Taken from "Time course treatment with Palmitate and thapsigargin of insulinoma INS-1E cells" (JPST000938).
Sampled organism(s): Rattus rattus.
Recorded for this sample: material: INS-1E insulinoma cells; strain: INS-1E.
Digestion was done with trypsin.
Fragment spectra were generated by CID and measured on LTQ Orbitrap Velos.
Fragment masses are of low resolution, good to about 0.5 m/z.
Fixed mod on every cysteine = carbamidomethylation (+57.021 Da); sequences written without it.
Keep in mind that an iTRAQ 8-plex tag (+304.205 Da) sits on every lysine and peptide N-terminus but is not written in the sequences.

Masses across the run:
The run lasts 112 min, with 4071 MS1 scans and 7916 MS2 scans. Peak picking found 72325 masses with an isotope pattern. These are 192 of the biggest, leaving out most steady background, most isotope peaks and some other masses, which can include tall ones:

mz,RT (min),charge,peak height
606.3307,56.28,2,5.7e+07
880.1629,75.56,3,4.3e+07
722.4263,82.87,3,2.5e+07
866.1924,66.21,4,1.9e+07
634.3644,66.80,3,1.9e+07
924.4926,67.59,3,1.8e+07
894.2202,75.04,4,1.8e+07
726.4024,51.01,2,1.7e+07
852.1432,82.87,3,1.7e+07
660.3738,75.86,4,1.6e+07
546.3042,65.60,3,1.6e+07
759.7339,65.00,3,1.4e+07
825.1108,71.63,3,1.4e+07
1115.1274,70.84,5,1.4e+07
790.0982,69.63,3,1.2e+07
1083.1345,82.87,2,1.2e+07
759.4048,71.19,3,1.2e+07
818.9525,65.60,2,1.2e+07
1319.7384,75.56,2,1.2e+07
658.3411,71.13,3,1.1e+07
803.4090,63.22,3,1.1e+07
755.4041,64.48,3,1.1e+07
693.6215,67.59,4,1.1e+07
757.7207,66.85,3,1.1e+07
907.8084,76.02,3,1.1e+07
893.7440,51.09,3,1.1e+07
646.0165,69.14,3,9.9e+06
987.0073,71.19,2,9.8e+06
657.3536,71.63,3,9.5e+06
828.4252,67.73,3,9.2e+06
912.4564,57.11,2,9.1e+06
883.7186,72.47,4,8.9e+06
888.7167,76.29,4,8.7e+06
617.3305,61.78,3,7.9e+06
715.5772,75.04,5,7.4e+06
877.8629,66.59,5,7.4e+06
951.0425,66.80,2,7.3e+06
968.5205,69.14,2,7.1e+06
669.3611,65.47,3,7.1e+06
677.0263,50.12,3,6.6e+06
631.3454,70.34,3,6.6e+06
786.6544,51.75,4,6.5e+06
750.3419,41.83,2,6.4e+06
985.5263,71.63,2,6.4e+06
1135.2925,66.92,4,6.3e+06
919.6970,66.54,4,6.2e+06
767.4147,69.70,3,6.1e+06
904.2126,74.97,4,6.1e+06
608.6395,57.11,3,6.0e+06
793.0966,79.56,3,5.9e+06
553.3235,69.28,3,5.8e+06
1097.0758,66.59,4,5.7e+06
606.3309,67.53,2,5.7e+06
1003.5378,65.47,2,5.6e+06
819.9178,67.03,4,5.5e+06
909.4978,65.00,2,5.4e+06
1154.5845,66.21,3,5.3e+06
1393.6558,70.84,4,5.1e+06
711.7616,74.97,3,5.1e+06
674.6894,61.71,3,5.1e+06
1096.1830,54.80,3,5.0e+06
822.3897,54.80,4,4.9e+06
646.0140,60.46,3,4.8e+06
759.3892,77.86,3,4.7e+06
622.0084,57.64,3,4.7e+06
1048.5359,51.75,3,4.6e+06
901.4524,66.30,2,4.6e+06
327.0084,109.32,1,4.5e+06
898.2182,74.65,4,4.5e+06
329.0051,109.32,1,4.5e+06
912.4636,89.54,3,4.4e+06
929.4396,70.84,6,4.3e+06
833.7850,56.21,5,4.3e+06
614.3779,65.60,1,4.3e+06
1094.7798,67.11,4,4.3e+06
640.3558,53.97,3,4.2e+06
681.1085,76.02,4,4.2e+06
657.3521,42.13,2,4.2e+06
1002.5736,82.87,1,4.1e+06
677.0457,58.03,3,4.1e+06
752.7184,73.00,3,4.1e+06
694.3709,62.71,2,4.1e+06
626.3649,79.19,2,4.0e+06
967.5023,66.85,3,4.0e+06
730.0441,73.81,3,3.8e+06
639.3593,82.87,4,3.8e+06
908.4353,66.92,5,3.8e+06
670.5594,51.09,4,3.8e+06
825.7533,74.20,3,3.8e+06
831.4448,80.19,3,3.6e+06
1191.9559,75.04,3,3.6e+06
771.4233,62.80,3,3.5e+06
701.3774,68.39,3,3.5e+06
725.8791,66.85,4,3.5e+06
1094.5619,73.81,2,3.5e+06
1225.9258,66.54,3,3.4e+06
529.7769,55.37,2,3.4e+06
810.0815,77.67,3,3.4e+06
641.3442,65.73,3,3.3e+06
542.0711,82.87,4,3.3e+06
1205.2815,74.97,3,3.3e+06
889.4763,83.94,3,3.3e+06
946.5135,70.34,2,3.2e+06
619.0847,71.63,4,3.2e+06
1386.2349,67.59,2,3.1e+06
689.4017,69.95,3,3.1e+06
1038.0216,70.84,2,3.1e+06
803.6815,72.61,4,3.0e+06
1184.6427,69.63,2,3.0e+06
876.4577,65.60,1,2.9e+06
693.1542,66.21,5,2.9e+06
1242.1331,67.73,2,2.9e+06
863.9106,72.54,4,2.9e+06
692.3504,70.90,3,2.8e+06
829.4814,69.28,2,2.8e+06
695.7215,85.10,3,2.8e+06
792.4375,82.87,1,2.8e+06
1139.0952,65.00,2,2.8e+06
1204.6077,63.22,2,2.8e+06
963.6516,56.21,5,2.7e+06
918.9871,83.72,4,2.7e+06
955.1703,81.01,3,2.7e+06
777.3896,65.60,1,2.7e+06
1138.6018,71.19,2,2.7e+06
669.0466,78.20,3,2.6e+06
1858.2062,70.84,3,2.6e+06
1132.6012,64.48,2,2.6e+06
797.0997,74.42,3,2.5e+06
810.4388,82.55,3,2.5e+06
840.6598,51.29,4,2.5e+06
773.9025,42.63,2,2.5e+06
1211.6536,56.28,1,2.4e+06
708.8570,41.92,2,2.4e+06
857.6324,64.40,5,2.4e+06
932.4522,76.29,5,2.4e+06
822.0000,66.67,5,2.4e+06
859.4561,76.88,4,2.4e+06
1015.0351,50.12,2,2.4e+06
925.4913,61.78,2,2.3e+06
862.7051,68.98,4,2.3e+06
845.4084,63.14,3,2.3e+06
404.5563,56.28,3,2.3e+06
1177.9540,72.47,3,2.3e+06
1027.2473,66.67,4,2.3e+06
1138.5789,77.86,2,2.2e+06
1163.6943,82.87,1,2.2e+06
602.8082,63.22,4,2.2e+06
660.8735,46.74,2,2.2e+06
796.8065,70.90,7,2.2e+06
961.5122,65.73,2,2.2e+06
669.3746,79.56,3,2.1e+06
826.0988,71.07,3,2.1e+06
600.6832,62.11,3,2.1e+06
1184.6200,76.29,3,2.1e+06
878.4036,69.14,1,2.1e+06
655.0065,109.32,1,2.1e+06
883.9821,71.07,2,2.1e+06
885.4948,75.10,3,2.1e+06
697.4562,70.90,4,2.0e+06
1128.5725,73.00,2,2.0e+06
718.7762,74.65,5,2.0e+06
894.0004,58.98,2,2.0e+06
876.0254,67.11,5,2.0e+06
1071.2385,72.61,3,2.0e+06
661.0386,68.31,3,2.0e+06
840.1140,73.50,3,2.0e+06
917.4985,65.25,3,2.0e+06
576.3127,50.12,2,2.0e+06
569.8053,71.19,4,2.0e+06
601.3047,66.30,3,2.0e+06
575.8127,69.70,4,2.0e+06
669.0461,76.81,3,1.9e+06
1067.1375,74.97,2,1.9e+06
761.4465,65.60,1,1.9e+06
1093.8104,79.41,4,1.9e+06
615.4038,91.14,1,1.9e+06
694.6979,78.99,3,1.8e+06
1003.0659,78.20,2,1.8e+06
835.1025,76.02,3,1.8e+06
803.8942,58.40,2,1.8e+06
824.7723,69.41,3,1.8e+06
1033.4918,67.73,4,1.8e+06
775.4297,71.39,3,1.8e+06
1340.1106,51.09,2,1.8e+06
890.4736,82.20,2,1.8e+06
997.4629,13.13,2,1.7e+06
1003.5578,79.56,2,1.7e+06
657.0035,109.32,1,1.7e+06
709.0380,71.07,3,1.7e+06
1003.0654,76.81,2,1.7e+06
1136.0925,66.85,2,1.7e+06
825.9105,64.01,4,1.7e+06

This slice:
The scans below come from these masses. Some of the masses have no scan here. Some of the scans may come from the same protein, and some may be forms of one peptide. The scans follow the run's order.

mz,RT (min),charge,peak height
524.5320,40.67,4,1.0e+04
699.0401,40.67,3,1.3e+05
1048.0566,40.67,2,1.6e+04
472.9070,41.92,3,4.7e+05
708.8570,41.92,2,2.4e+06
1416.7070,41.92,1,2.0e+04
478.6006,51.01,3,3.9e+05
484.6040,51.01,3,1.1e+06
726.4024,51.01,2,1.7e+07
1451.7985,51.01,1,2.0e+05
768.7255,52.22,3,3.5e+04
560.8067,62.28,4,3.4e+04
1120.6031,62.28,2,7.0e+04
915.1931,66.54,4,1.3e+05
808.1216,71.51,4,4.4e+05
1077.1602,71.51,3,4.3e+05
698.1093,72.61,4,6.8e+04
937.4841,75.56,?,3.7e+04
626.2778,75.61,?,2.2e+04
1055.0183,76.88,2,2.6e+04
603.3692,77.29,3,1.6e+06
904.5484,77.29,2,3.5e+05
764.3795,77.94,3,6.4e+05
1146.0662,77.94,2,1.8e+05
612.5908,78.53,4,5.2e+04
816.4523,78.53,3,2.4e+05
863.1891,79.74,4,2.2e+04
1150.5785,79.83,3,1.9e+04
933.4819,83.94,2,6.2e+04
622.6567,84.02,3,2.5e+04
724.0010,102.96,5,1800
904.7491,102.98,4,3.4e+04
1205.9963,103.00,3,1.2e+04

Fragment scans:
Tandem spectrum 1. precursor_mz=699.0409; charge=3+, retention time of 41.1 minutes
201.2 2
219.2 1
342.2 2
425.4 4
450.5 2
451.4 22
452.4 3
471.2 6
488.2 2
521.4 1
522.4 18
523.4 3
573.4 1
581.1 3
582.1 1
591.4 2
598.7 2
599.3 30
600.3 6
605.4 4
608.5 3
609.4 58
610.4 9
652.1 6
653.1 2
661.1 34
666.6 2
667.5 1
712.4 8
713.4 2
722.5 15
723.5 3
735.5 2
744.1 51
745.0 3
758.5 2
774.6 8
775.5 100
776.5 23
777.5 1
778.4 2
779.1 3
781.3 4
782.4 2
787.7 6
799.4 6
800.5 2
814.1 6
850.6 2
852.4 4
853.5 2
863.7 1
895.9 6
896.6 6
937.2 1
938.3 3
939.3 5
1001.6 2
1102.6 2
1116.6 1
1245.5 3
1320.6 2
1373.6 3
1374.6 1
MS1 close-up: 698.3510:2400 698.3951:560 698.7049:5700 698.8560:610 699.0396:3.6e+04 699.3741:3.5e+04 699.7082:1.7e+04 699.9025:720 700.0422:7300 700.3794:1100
Call: NGEAVPEDEQISAK (confidence 99%)
Protein: Kinesin heavy chain isoform 5C (Kif5c, P56536, Rattus norvegicus)
Identified fragments: y1+ 451.4; y2+ 522.4; y3+ 609.4; y4+ 722.5; y5+ 850.6; y9++ 661.1; b3+ 605.4; b5+ 775.5; b7+ 1001.6; b8+ 1116.6; b9+ 1245.5; b10+ 1373.6; b11++ 744.1; b12++ 787.7; y3-H2O+ 591.4; b12-H2O++ 778.4; b13-H2O++ 814.1; y1+ iso1 452.4; y2+ iso1 523.4; y3+ iso1 610.4; y4+ iso1 723.5; b5+ iso1 776.5; b10+ iso1 1374.6

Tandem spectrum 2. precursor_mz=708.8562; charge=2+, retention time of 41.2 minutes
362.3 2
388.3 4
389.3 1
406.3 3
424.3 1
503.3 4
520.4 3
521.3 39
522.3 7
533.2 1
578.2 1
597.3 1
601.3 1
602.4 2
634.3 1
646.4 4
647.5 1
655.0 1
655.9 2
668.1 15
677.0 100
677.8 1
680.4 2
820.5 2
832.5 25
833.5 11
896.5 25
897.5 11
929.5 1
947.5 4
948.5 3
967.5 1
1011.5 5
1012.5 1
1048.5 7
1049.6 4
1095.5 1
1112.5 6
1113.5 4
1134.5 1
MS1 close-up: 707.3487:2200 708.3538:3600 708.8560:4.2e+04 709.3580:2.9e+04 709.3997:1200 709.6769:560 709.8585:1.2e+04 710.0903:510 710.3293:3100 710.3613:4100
Call: TN[+0.9840]GEIFQM[+15.9949]R (confidence 99%)
Protein: Annexin A10 (Anxa10, A0ABK0L9T9, Rattus norvegicus)
Identified fragments: y7+ 896.5; y8+ 1011.5; b1+ 406.3; b2+ 521.3; b5+ 820.5; b6+ 967.5; b2-H2O+ 503.3; b2+ iso1 522.3; y7+ iso1 897.5; y8+ iso1 1012.5

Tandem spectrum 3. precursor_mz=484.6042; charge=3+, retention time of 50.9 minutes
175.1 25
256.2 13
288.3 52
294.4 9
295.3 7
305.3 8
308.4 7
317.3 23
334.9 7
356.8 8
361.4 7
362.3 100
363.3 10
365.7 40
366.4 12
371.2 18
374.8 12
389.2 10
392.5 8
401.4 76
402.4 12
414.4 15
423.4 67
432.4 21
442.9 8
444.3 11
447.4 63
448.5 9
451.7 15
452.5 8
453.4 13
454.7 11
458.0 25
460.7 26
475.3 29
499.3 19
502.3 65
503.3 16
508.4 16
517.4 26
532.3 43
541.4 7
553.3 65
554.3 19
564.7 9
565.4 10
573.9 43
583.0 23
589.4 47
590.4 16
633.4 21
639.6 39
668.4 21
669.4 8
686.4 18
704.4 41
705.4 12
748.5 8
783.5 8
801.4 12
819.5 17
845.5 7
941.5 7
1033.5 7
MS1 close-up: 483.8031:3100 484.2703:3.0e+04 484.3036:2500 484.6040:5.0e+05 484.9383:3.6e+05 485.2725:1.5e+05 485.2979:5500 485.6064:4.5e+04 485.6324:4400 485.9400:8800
Call: GLGTDDSTLIR (confidence 99%)
Protein: Annexin A4 (Anxa4, P55260, Rattus norvegicus)
Identified fragments: y1+ 175.1; y2+ 288.3; y3+ 401.4; y4+ 502.3; y5+ 589.4; y6+ 704.4; y7+ 819.5; y8++ 460.7; b1+ 362.3; b2+ 475.3; b3+ 532.3; b4+ 633.4; b5+ 748.5; b5++ 374.8; b6++ 432.4; b9++ 583.0; b10++ 639.6; y6-H2O+ 686.4; y7-H2O+ 801.4; b5-H2O++ 365.7; b6-H2O+ 845.5; b6-H2O++ 423.4; b8-H2O+ 1033.5; b8-H2O++ 517.4; b9-H2O++ 573.9; a2+ 447.4; b1+ iso1 363.3; y3+ iso1 402.4; y4+ iso1 503.3; y5+ iso1 590.4; y6+ iso1 705.4

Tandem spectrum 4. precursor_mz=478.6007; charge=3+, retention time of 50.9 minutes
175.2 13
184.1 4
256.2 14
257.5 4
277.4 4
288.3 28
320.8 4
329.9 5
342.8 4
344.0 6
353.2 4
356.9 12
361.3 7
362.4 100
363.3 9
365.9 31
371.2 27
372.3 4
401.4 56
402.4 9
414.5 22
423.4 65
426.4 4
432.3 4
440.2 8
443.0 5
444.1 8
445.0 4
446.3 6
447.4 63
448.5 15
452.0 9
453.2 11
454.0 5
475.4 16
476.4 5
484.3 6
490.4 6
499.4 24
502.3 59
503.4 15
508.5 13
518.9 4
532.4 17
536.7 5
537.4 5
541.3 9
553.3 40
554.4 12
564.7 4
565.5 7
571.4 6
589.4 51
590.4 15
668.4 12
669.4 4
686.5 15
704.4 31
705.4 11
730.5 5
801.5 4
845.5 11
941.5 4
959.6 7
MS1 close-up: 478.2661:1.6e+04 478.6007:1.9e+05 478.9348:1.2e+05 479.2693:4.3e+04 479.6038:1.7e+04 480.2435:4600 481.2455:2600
Call: GLGTD[-18.0106]DSTLIR (confidence 35%); or GLGT[-18.0106]DDSTLIR (confidence 30%); or GLGTDD[-18.0106]STLIR (confidence 20%)
The peaks do not settle the modification site.
Protein: Annexin A4 (Anxa4, P55260, Rattus norvegicus)
Identified fragments (best match): y1+ 175.2; y2+ 288.3; y4+ 502.3; y5+ 589.4; y6+ 704.4; y7+ 801.5; y8++ 452.0; y9+ 959.6; b1+ 362.4; b2+ 475.4; b3+ 532.4; b5+ 730.5; b5++ 365.9; b6+ 845.5; b6++ 423.4; y4-H2O+ 484.3; y5-H2O+ 571.4; y6-H2O+ 686.5; y9-H2O+ 941.5; b5-H2O++ 356.9; b6-H2O++ 414.5; b8-H2O++ 508.5; a2+ 447.4; y3+ or y7++ 401.4; b1+ iso1 363.3; b2+ iso1 476.4; y4+ iso1 503.4; y5+ iso1 590.4; y6+ iso1 705.4

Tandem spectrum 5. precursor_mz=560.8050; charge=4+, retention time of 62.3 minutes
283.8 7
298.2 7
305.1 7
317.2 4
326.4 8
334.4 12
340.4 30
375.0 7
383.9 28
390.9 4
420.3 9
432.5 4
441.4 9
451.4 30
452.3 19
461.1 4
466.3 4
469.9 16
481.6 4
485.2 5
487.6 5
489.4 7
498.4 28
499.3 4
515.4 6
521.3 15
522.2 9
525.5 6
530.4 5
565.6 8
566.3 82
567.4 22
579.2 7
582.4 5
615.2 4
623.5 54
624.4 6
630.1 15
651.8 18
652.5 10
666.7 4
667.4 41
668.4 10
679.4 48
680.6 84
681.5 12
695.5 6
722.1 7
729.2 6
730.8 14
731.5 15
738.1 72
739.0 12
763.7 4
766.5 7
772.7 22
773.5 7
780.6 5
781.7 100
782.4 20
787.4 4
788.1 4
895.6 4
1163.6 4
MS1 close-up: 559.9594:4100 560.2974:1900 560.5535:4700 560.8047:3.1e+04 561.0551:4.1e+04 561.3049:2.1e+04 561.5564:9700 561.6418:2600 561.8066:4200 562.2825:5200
Call: FNISN[+0.9840]GGPAPEAITDK (confidence 90%); or FN[+0.9840]ISNGGPAPEAITDK (confidence 5%)
The peaks do not settle the modification site.
Protein: Phosphoglucomutase-1 (Pgm1, P38652, Rattus norvegicus)
Identified fragments (best match): y1+ 451.4; y3+ 667.4; y3++ 334.4; y4+ 780.6; y4++ 390.9; y9++ 623.5; y10++ 651.8; y11++ 680.6; y12++ 738.1; y13++ 781.7; b3+ 679.4; b3++ 340.4; b4+ 766.5; b4++ 383.9; b5++ 441.4; b6++ 469.9; b7++ 498.4; b9+ 1163.6; b9++ 582.4; b11++ 695.5; b12++ 730.8; b13++ 787.4; y13-H2O++ 772.7; y2+ or b2+ 566.3; y3+ iso1 668.4

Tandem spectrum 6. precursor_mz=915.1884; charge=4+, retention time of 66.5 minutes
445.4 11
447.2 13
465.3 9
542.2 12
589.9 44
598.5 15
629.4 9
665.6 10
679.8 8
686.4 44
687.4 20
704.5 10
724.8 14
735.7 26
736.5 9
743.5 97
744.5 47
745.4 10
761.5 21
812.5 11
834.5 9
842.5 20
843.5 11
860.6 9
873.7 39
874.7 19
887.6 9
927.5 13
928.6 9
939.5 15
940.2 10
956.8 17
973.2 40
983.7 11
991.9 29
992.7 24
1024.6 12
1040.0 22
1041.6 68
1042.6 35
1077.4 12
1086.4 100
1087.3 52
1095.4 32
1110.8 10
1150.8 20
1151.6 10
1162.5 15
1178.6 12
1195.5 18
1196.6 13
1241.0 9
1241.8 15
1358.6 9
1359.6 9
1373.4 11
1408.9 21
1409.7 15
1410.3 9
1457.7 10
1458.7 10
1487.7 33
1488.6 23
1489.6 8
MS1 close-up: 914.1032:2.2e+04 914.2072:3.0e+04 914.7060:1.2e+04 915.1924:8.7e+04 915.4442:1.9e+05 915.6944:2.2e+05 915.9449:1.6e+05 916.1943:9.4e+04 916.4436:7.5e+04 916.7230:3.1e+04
Call: unidentified

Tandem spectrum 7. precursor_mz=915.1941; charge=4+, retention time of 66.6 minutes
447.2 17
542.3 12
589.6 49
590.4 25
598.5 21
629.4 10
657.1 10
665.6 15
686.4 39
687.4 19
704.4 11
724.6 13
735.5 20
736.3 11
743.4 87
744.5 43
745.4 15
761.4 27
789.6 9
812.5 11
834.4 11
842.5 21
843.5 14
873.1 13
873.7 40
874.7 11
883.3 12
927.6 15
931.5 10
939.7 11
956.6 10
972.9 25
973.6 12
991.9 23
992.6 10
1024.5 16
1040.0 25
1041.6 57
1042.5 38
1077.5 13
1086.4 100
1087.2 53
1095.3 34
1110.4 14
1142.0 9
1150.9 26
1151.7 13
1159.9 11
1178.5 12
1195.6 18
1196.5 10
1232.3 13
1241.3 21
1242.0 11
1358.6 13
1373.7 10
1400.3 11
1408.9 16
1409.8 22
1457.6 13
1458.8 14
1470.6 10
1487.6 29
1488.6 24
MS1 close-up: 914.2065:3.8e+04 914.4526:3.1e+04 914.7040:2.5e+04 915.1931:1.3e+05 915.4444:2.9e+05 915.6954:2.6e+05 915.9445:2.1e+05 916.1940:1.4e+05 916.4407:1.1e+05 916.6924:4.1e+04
Call: unknown

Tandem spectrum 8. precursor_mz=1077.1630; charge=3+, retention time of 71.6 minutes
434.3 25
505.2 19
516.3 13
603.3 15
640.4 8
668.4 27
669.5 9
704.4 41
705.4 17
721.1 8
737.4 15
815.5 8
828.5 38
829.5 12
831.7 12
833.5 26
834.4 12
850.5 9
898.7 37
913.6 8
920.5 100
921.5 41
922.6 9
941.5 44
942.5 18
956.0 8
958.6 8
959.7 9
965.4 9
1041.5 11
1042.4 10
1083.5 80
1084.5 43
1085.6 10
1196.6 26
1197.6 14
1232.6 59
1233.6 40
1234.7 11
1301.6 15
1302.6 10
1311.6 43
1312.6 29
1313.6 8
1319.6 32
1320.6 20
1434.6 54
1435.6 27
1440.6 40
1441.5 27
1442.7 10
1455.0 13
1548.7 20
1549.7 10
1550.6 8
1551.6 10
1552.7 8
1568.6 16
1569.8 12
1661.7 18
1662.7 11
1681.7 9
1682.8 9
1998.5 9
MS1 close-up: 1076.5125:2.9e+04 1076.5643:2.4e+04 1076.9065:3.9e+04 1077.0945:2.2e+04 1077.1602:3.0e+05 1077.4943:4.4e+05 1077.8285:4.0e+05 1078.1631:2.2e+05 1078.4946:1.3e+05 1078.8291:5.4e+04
Call: EAYCLQYSN[+0.9840]NLQEDIYSETSGHFR (confidence 85%); or EAYCLQYSNN[+0.9840]LQEDIYSETSGHFR (confidence 10%)
The peaks do not settle the modification site.
Protein: Annexin A10 (Anxa10, A0ABK0L9T9, Rattus norvegicus)
Identified fragments (best match): y4+ 516.3; y5+ 603.3; y6+ 704.4; y7+ 833.5; y8+ 920.5; y9+ 1083.5; y10+ 1196.6; y11+ 1311.6; y12+ 1440.6; y13+ 1568.6; y14+ 1681.7; y15++ 898.7; y16++ 956.0; b1+ 434.3; b2+ 505.2; b3+ 668.4; b4+ 828.5; b5+ 941.5; b7+ 1232.6; b8+ 1319.6; b9+ 1434.6; b10+ 1548.7; b11+ 1661.7; b22++ 1455.0; y7-H2O+ 815.5; b8-H2O+ 1301.6; a3+ 640.4; a5+ 913.6; a6+ 1041.5; b3+ iso1 669.5; y6+ iso1 705.4; b4+ iso1 829.5; y7+ iso1 834.4; y8+ iso1 921.5; b5+ iso1 942.5; y9+ iso1 1084.5; y10+ iso1 1197.6; b7+ iso1 1233.6; y11+ iso1 1312.6; b8+ iso1 1320.6; b9+ iso1 1435.6; y12+ iso1 1441.5; b10+ iso1 1549.7; y13+ iso1 1569.8; b11+ iso1 1662.7; y14+ iso1 1682.8

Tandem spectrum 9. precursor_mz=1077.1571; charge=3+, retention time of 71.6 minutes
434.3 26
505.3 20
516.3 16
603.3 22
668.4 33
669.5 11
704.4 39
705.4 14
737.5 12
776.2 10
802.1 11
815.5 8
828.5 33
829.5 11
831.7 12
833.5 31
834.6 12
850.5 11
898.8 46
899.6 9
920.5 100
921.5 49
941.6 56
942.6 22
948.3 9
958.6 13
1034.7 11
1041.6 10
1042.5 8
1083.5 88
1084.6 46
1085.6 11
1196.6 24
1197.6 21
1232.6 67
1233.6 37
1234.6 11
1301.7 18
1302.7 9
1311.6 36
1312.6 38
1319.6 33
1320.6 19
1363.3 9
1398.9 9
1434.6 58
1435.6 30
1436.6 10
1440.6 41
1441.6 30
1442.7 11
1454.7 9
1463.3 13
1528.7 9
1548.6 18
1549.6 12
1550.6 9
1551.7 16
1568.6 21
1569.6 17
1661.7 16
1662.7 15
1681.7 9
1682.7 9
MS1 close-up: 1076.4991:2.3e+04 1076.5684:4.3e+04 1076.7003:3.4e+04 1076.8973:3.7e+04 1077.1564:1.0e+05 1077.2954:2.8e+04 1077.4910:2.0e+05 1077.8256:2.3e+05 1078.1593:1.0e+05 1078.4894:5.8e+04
The same precursor as scan 8 and at about the same time. Recurring here: that scan's y8+, y9+, y10+, y11+, y12+, y13+, y14+ and y15++.
Call: EAYCLQYSN[+0.9840]NLQEDIYSETSGHFR (confidence 80%); or EAYCLQYSNN[+0.9840]LQEDIYSETSGHFR (confidence 15%)
The peaks do not settle the modification site.
Protein: Annexin A10 (Anxa10, A0ABK0L9T9, Rattus norvegicus)
Identified fragments (best match): y4+ 516.3; y5+ 603.3; y6+ 704.4; y7+ 833.5; y8+ 920.5; y9+ 1083.5; y10+ 1196.6; y11+ 1311.6; y12+ 1440.6; y13+ 1568.6; y14+ 1681.7; y15++ 898.8; y22++ 1363.3; y23++ 1398.9; b1+ 434.3; b2+ 505.3; b3+ 668.4; b4+ 828.5; b5+ 941.6; b7+ 1232.6; b8+ 1319.6; b9+ 1434.6; b10+ 1548.6; b11+ 1661.7; b22++ 1454.7; y7-H2O+ 815.5; y13-NH3+ 1551.7; b8-H2O+ 1301.7; a6+ 1041.6; b3+ iso1 669.5; y6+ iso1 705.4; b4+ iso1 829.5; y7+ iso1 834.6; y8+ iso1 921.5; b5+ iso1 942.6; y9+ iso1 1084.6; y10+ iso1 1197.6; b7+ iso1 1233.6; b8-H2O+ iso1 1302.7; b8+ iso1 1320.6; b9+ iso1 1435.6; y12+ iso1 1441.6; b10+ iso1 1549.6; y13+ iso1 1569.6; b11+ iso1 1662.7; y14+ iso1 1682.7

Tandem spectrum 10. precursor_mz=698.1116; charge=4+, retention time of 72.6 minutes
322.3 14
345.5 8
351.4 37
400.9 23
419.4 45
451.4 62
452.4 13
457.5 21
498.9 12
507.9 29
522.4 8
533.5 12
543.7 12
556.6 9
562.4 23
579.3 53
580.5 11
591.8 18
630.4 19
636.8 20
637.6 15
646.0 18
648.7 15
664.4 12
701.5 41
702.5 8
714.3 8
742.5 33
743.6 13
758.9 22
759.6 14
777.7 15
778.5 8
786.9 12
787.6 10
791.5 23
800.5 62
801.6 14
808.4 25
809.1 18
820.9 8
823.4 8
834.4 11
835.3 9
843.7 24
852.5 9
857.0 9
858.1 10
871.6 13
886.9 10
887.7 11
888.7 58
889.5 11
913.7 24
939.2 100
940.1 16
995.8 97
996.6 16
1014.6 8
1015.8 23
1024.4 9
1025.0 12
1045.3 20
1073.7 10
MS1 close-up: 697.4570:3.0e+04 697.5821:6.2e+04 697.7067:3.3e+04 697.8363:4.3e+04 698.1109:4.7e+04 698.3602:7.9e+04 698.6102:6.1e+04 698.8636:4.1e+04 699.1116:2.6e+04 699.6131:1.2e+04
Call: NPNAVLTCVDDSLSQEYQK (confidence 99%)
Protein: IQ motif containing GTPase activating protein 2 (Iqgap2, A0A8I6AM38, Rattus norvegicus)
Identified fragments: y1+ 451.4; y2+ 579.3; y3+ 742.5; y4+ 871.6; y10++ 758.9; y11++ 808.4; y12++ 888.7; y13++ 939.2; y14++ 995.8; y15++ 1045.3; b1+ 419.4; b3+ 630.4; b4++ 351.4; b5+ 800.5; b6+ 913.7; b7+ 1014.6; b13++ 852.5; y2-NH3+ 562.4; b4+ or y9++ 701.5; y1+ iso1 452.4; y3+ iso1 743.6; b5+ iso1 801.6

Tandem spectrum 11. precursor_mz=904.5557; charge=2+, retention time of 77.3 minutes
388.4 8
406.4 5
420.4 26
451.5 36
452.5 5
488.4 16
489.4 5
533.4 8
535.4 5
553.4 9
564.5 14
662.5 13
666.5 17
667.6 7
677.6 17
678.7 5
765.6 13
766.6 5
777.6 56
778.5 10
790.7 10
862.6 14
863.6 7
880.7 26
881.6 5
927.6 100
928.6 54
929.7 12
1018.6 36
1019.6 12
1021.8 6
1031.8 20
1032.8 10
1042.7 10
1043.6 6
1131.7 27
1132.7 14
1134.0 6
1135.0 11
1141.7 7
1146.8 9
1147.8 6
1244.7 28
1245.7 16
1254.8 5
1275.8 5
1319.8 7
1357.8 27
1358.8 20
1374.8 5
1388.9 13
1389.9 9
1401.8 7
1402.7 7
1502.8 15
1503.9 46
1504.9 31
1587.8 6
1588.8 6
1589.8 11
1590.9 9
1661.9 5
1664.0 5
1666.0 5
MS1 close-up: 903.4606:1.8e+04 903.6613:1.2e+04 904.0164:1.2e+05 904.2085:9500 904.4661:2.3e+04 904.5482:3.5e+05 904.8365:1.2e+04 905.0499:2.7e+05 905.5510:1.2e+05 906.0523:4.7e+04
Call: DLEDLQILIK (confidence 99%)
Protein: Aconitate hydratase, mitochondrial (Aco2, Q9ER34, Rattus norvegicus)
Identified fragments: y1+ 451.5; y2+ 564.5; y3+ 677.6; y4+ 790.7; y6+ 1031.8; y7+ 1146.8; y8+ 1275.8; y9+ 1388.9; b1+ 420.4; b2+ 533.4; b3+ 662.5; b4+ 777.6; b6+ 1018.6; b7+ 1131.7; b8+ 1244.7; b9+ 1357.8; a5+ 862.6; y1+ iso1 452.5; y3+ iso1 678.7; b4+ iso1 778.5; b6+ iso1 1019.6; y6+ iso1 1032.8; b7+ iso1 1132.7; y7+ iso1 1147.8; b8+ iso1 1245.7; b9+ iso1 1358.8; y9+ iso1 1389.9

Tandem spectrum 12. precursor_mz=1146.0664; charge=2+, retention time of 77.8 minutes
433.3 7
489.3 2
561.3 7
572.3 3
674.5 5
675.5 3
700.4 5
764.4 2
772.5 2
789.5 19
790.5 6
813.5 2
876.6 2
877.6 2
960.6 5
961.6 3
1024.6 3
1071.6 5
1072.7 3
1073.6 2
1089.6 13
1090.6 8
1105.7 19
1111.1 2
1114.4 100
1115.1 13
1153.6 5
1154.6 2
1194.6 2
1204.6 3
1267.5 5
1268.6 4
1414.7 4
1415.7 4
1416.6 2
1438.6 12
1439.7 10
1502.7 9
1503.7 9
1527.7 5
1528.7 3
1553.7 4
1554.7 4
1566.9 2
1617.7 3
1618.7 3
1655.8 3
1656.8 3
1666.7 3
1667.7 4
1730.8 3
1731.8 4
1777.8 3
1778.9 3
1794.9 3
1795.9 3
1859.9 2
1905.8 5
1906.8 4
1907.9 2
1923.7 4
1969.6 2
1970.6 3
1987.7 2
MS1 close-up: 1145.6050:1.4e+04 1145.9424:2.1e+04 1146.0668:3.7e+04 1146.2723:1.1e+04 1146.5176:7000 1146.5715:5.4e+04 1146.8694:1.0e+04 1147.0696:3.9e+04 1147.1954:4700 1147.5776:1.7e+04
Call: QQLDSFDEFIQM[+15.9949]SVQR (confidence 99%)
Protein: DNA-directed RNA polymerase subunit beta (Polr2b, A6JCV0, Rattus norvegicus)
Identified fragments: y4+ 489.3; y6+ 764.4; y8+ 1024.6; y9+ 1153.6; y12+ 1502.7; y13+ 1617.7; y14+ 1730.8; b1+ 433.3; b2+ 561.3; b3+ 674.5; b4+ 789.5; b5+ 876.6; b8+ 1267.5; b9+ 1414.7; b10+ 1527.7; b11+ 1655.8; b4-NH3+ 772.5; b4+ iso1 790.5; y9+ iso1 1154.6; y12+ iso1 1503.7; b10+ iso1 1528.7; y13+ iso1 1618.7; b11+ iso1 1656.8

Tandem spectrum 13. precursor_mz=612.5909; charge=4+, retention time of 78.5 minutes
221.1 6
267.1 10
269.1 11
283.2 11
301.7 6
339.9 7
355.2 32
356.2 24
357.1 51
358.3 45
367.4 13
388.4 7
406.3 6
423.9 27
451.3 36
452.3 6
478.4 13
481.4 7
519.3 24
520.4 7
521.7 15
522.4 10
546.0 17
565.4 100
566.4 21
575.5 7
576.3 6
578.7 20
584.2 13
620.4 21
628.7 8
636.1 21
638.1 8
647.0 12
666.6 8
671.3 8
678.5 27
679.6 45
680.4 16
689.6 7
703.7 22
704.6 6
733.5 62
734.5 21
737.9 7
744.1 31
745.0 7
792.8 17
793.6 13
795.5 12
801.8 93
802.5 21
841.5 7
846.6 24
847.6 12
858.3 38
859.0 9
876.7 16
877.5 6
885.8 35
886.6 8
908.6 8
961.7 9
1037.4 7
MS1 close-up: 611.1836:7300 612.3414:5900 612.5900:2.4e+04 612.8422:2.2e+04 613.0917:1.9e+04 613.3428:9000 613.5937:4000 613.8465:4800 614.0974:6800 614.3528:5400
Call: TITLLDESDISNYLNK (confidence 99%)
Protein: DNA-dependent protein kinase catalytic subunit (Prkdc, D3ZTN0, Rattus norvegicus)
Identified fragments: y1+ 451.3; y2+ 565.4; y2++ 283.2; y3+ 678.5; y3++ 339.9; y4+ 841.5; y5++ 478.4; y7++ 578.7; y8++ 636.1; y9++ 679.6; y10++ 744.1; y11++ 801.8; y12++ 858.3; b1+ 406.3; b2+ 519.3; b3+ 620.4; b4+ 733.5; b4++ 367.4; b5+ 846.6; b5++ 423.9; b6+ 961.7; b7++ 546.0; b9++ 647.0; b10++ 703.7; b13++ 885.8; b9-H2O++ 638.1; b11-H2O++ 737.9; b13-H2O++ 876.7; y1+ iso1 452.3; b2+ iso1 520.4; y2+ iso1 566.4; b4+ iso1 734.5; b5+ iso1 847.6

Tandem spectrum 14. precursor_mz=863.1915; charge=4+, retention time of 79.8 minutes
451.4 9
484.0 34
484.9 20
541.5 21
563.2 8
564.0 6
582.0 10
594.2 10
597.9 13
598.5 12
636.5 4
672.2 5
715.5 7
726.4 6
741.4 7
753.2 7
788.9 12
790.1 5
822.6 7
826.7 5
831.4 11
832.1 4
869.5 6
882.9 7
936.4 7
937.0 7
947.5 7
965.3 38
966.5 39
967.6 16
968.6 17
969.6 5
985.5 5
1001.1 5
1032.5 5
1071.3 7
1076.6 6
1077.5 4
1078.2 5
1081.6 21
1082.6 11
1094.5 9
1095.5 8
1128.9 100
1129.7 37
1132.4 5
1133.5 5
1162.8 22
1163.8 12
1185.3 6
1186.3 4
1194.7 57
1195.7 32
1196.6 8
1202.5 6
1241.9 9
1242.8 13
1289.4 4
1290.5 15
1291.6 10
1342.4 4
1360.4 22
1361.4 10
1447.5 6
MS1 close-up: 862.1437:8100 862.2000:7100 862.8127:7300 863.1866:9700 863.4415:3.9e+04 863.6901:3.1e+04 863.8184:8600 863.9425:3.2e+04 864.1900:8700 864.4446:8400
Call: SSEM[+15.9949]NVLVPQGDDYREFPIPEQFK (confidence 90%)
Protein: Adenylyl cyclase-associated protein 2 (Cap2, P52481, Rattus norvegicus)
Identified fragments: y1+ 451.4; y2+ 598.5; y3+ 726.4; y7+ 1162.8; y7++ 582.0; y12++ 937.0; y17++ 1185.3; y18++ 1241.9; b5+ 869.5; b6+ 968.6; b7+ 1081.6; b7++ 541.5; b16++ 1071.3; b6+ iso1 969.6; b7+ iso1 1082.6; y7+ iso1 1163.8

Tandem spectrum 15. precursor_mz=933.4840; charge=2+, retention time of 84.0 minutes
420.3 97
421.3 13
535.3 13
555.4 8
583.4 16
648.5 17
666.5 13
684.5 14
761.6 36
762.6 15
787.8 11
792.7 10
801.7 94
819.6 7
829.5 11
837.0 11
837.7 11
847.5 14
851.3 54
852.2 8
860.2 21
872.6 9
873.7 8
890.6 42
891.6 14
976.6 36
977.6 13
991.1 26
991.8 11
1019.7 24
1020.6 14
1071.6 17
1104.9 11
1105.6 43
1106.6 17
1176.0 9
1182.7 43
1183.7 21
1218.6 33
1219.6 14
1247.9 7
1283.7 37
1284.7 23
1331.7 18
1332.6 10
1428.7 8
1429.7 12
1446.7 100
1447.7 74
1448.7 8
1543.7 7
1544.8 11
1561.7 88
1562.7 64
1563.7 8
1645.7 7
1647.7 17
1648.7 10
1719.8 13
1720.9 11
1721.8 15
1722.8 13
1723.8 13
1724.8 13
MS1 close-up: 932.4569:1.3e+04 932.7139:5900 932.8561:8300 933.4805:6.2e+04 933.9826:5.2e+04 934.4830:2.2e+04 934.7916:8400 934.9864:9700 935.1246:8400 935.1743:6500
Call: DYTYEELLNRVF (confidence 99%)
Protein: Eukaryotic translation initiation factor 2 subunit 2 (Eif2s2, A6KI11, Rattus norvegicus)
Identified fragments: y3+ 421.3; y4+ 535.3; y5+ 648.5; y6+ 761.6; y7+ 890.6; y8+ 1019.7; y9+ 1182.7; y10+ 1283.7; y11+ 1446.7; b1+ 420.3; b2+ 583.4; b3+ 684.5; b4+ 847.5; b5+ 976.6; b6+ 1105.6; b7+ 1218.6; b8+ 1331.7; b10++ 801.7; b11++ 851.3; y7-H2O+ 872.6; b3-H2O+ 666.5; b4-H2O+ 829.5; a2+ 555.4; a4+ 819.6; y6+ iso1 762.6; y7+ iso1 891.6; b5+ iso1 977.6; y8+ iso1 1020.6; b6+ iso1 1106.6; y9+ iso1 1183.7; b7+ iso1 1219.6; y10+ iso1 1284.7; b8+ iso1 1332.6; y11+ iso1 1447.7

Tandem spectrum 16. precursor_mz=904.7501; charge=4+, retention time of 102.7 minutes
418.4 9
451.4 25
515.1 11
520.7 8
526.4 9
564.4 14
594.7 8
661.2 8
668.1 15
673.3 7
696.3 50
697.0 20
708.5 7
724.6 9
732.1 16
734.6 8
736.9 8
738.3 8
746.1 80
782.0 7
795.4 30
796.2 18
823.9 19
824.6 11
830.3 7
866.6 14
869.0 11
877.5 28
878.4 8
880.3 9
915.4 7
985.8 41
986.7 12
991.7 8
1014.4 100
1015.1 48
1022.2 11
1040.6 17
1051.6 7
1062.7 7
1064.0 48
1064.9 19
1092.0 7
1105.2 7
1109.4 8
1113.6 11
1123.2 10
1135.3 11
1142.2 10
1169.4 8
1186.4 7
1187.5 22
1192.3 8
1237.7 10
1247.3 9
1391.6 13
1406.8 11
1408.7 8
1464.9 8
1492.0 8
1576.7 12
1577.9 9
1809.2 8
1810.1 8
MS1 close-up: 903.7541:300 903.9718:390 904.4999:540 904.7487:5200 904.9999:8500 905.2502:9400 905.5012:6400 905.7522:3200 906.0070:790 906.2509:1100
Call: TQDVEYM[+15.9949]FGVVGIPVTEIALAAQELGIK (confidence 90%)
Protein: 2-hydroxyacyl-CoA lyase 1 (Hacl1, Q8CHM7, Rattus norvegicus)
Identified fragments: y1+ 451.4; y2+ 564.4; y4+ 734.6; y6+ 991.7; y7+ 1062.7; y16++ 985.8; y17++ 1014.4; y18++ 1064.0; y19++ 1113.6; b5+ 877.5; b6+ 1040.6; b7+ 1187.5; b8++ 668.1; b9+ 1391.6; b9++ 696.3; b10++ 746.1; b11++ 795.4; b12++ 823.9; b5+ iso1 878.4

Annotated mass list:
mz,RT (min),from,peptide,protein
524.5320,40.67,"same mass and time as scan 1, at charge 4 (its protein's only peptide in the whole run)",NGEAVPEDEQISAK,Kif5c (rests on one peptide)
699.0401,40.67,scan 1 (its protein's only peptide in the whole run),NGEAVPEDEQISAK,Kif5c (rests on one peptide)
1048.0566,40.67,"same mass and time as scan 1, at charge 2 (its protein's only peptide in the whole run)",NGEAVPEDEQISAK,Kif5c (rests on one peptide)
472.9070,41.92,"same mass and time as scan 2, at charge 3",TN[+0.9840]GEIFQM[+15.9949]R,Anxa10
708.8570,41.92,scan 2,TN[+0.9840]GEIFQM[+15.9949]R,Anxa10
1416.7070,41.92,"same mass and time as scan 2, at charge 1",TN[+0.9840]GEIFQM[+15.9949]R,Anxa10
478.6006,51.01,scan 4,GLGTD[-18.0106]DSTLIR (site uncertain),Anxa4
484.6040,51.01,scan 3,GLGTDDSTLIR,Anxa4
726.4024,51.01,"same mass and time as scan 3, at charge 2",GLGTDDSTLIR,Anxa4
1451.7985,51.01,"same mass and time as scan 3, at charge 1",GLGTDDSTLIR,Anxa4
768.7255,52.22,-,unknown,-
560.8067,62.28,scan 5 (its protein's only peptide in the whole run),FNISN[+0.9840]GGPAPEAITDK (site uncertain),Pgm1 (rests on one peptide)
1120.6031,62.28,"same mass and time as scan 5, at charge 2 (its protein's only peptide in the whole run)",FNISN[+0.9840]GGPAPEAITDK (site uncertain),Pgm1 (rests on one peptide)
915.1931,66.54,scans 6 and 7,unknown,-
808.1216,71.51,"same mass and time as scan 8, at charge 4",EAYCLQYSN[+0.9840]NLQEDIYSETSGHFR (site uncertain),Anxa10
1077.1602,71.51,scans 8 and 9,EAYCLQYSN[+0.9840]NLQEDIYSETSGHFR (site uncertain),Anxa10
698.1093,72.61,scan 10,NPNAVLTCVDDSLSQEYQK,Iqgap2
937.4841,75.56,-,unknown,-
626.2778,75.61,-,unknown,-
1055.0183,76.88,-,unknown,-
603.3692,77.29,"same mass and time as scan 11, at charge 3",DLEDLQILIK,Aco2
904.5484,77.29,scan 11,DLEDLQILIK,Aco2
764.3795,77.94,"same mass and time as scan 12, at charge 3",QQLDSFDEFIQM[+15.9949]SVQR,Polr2b
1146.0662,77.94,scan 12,QQLDSFDEFIQM[+15.9949]SVQR,Polr2b
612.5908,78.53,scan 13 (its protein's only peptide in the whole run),TITLLDESDISNYLNK,Prkdc (rests on one peptide)
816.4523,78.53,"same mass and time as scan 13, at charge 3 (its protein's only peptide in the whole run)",TITLLDESDISNYLNK,Prkdc (rests on one peptide)
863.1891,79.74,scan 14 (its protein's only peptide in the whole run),SSEM[+15.9949]NVLVPQGDDYREFPIPEQFK,Cap2 (rests on one peptide)
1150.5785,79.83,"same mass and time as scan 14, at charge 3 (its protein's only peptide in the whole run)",SSEM[+15.9949]NVLVPQGDDYREFPIPEQFK,Cap2 (rests on one peptide)
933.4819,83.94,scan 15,DYTYEELLNRVF,Eif2s2
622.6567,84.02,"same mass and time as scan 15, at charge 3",DYTYEELLNRVF,Eif2s2
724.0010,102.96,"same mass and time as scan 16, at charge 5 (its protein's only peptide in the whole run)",TQDVEYM[+15.9949]FGVVGIPVTEIALAAQELGIK,Hacl1 (rests on one peptide)
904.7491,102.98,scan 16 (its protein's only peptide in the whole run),TQDVEYM[+15.9949]FGVVGIPVTEIALAAQELGIK,Hacl1 (rests on one peptide)
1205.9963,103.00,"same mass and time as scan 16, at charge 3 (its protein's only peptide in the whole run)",TQDVEYM[+15.9949]FGVVGIPVTEIALAAQELGIK,Hacl1 (rests on one peptide)

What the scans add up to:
- Scans 2, 8 and 9: 2 peptides of Annexin A10 (Anxa10, A0ABK0L9T9, Rattus norvegicus). These scans cover residues 125-157 of its 329 residues.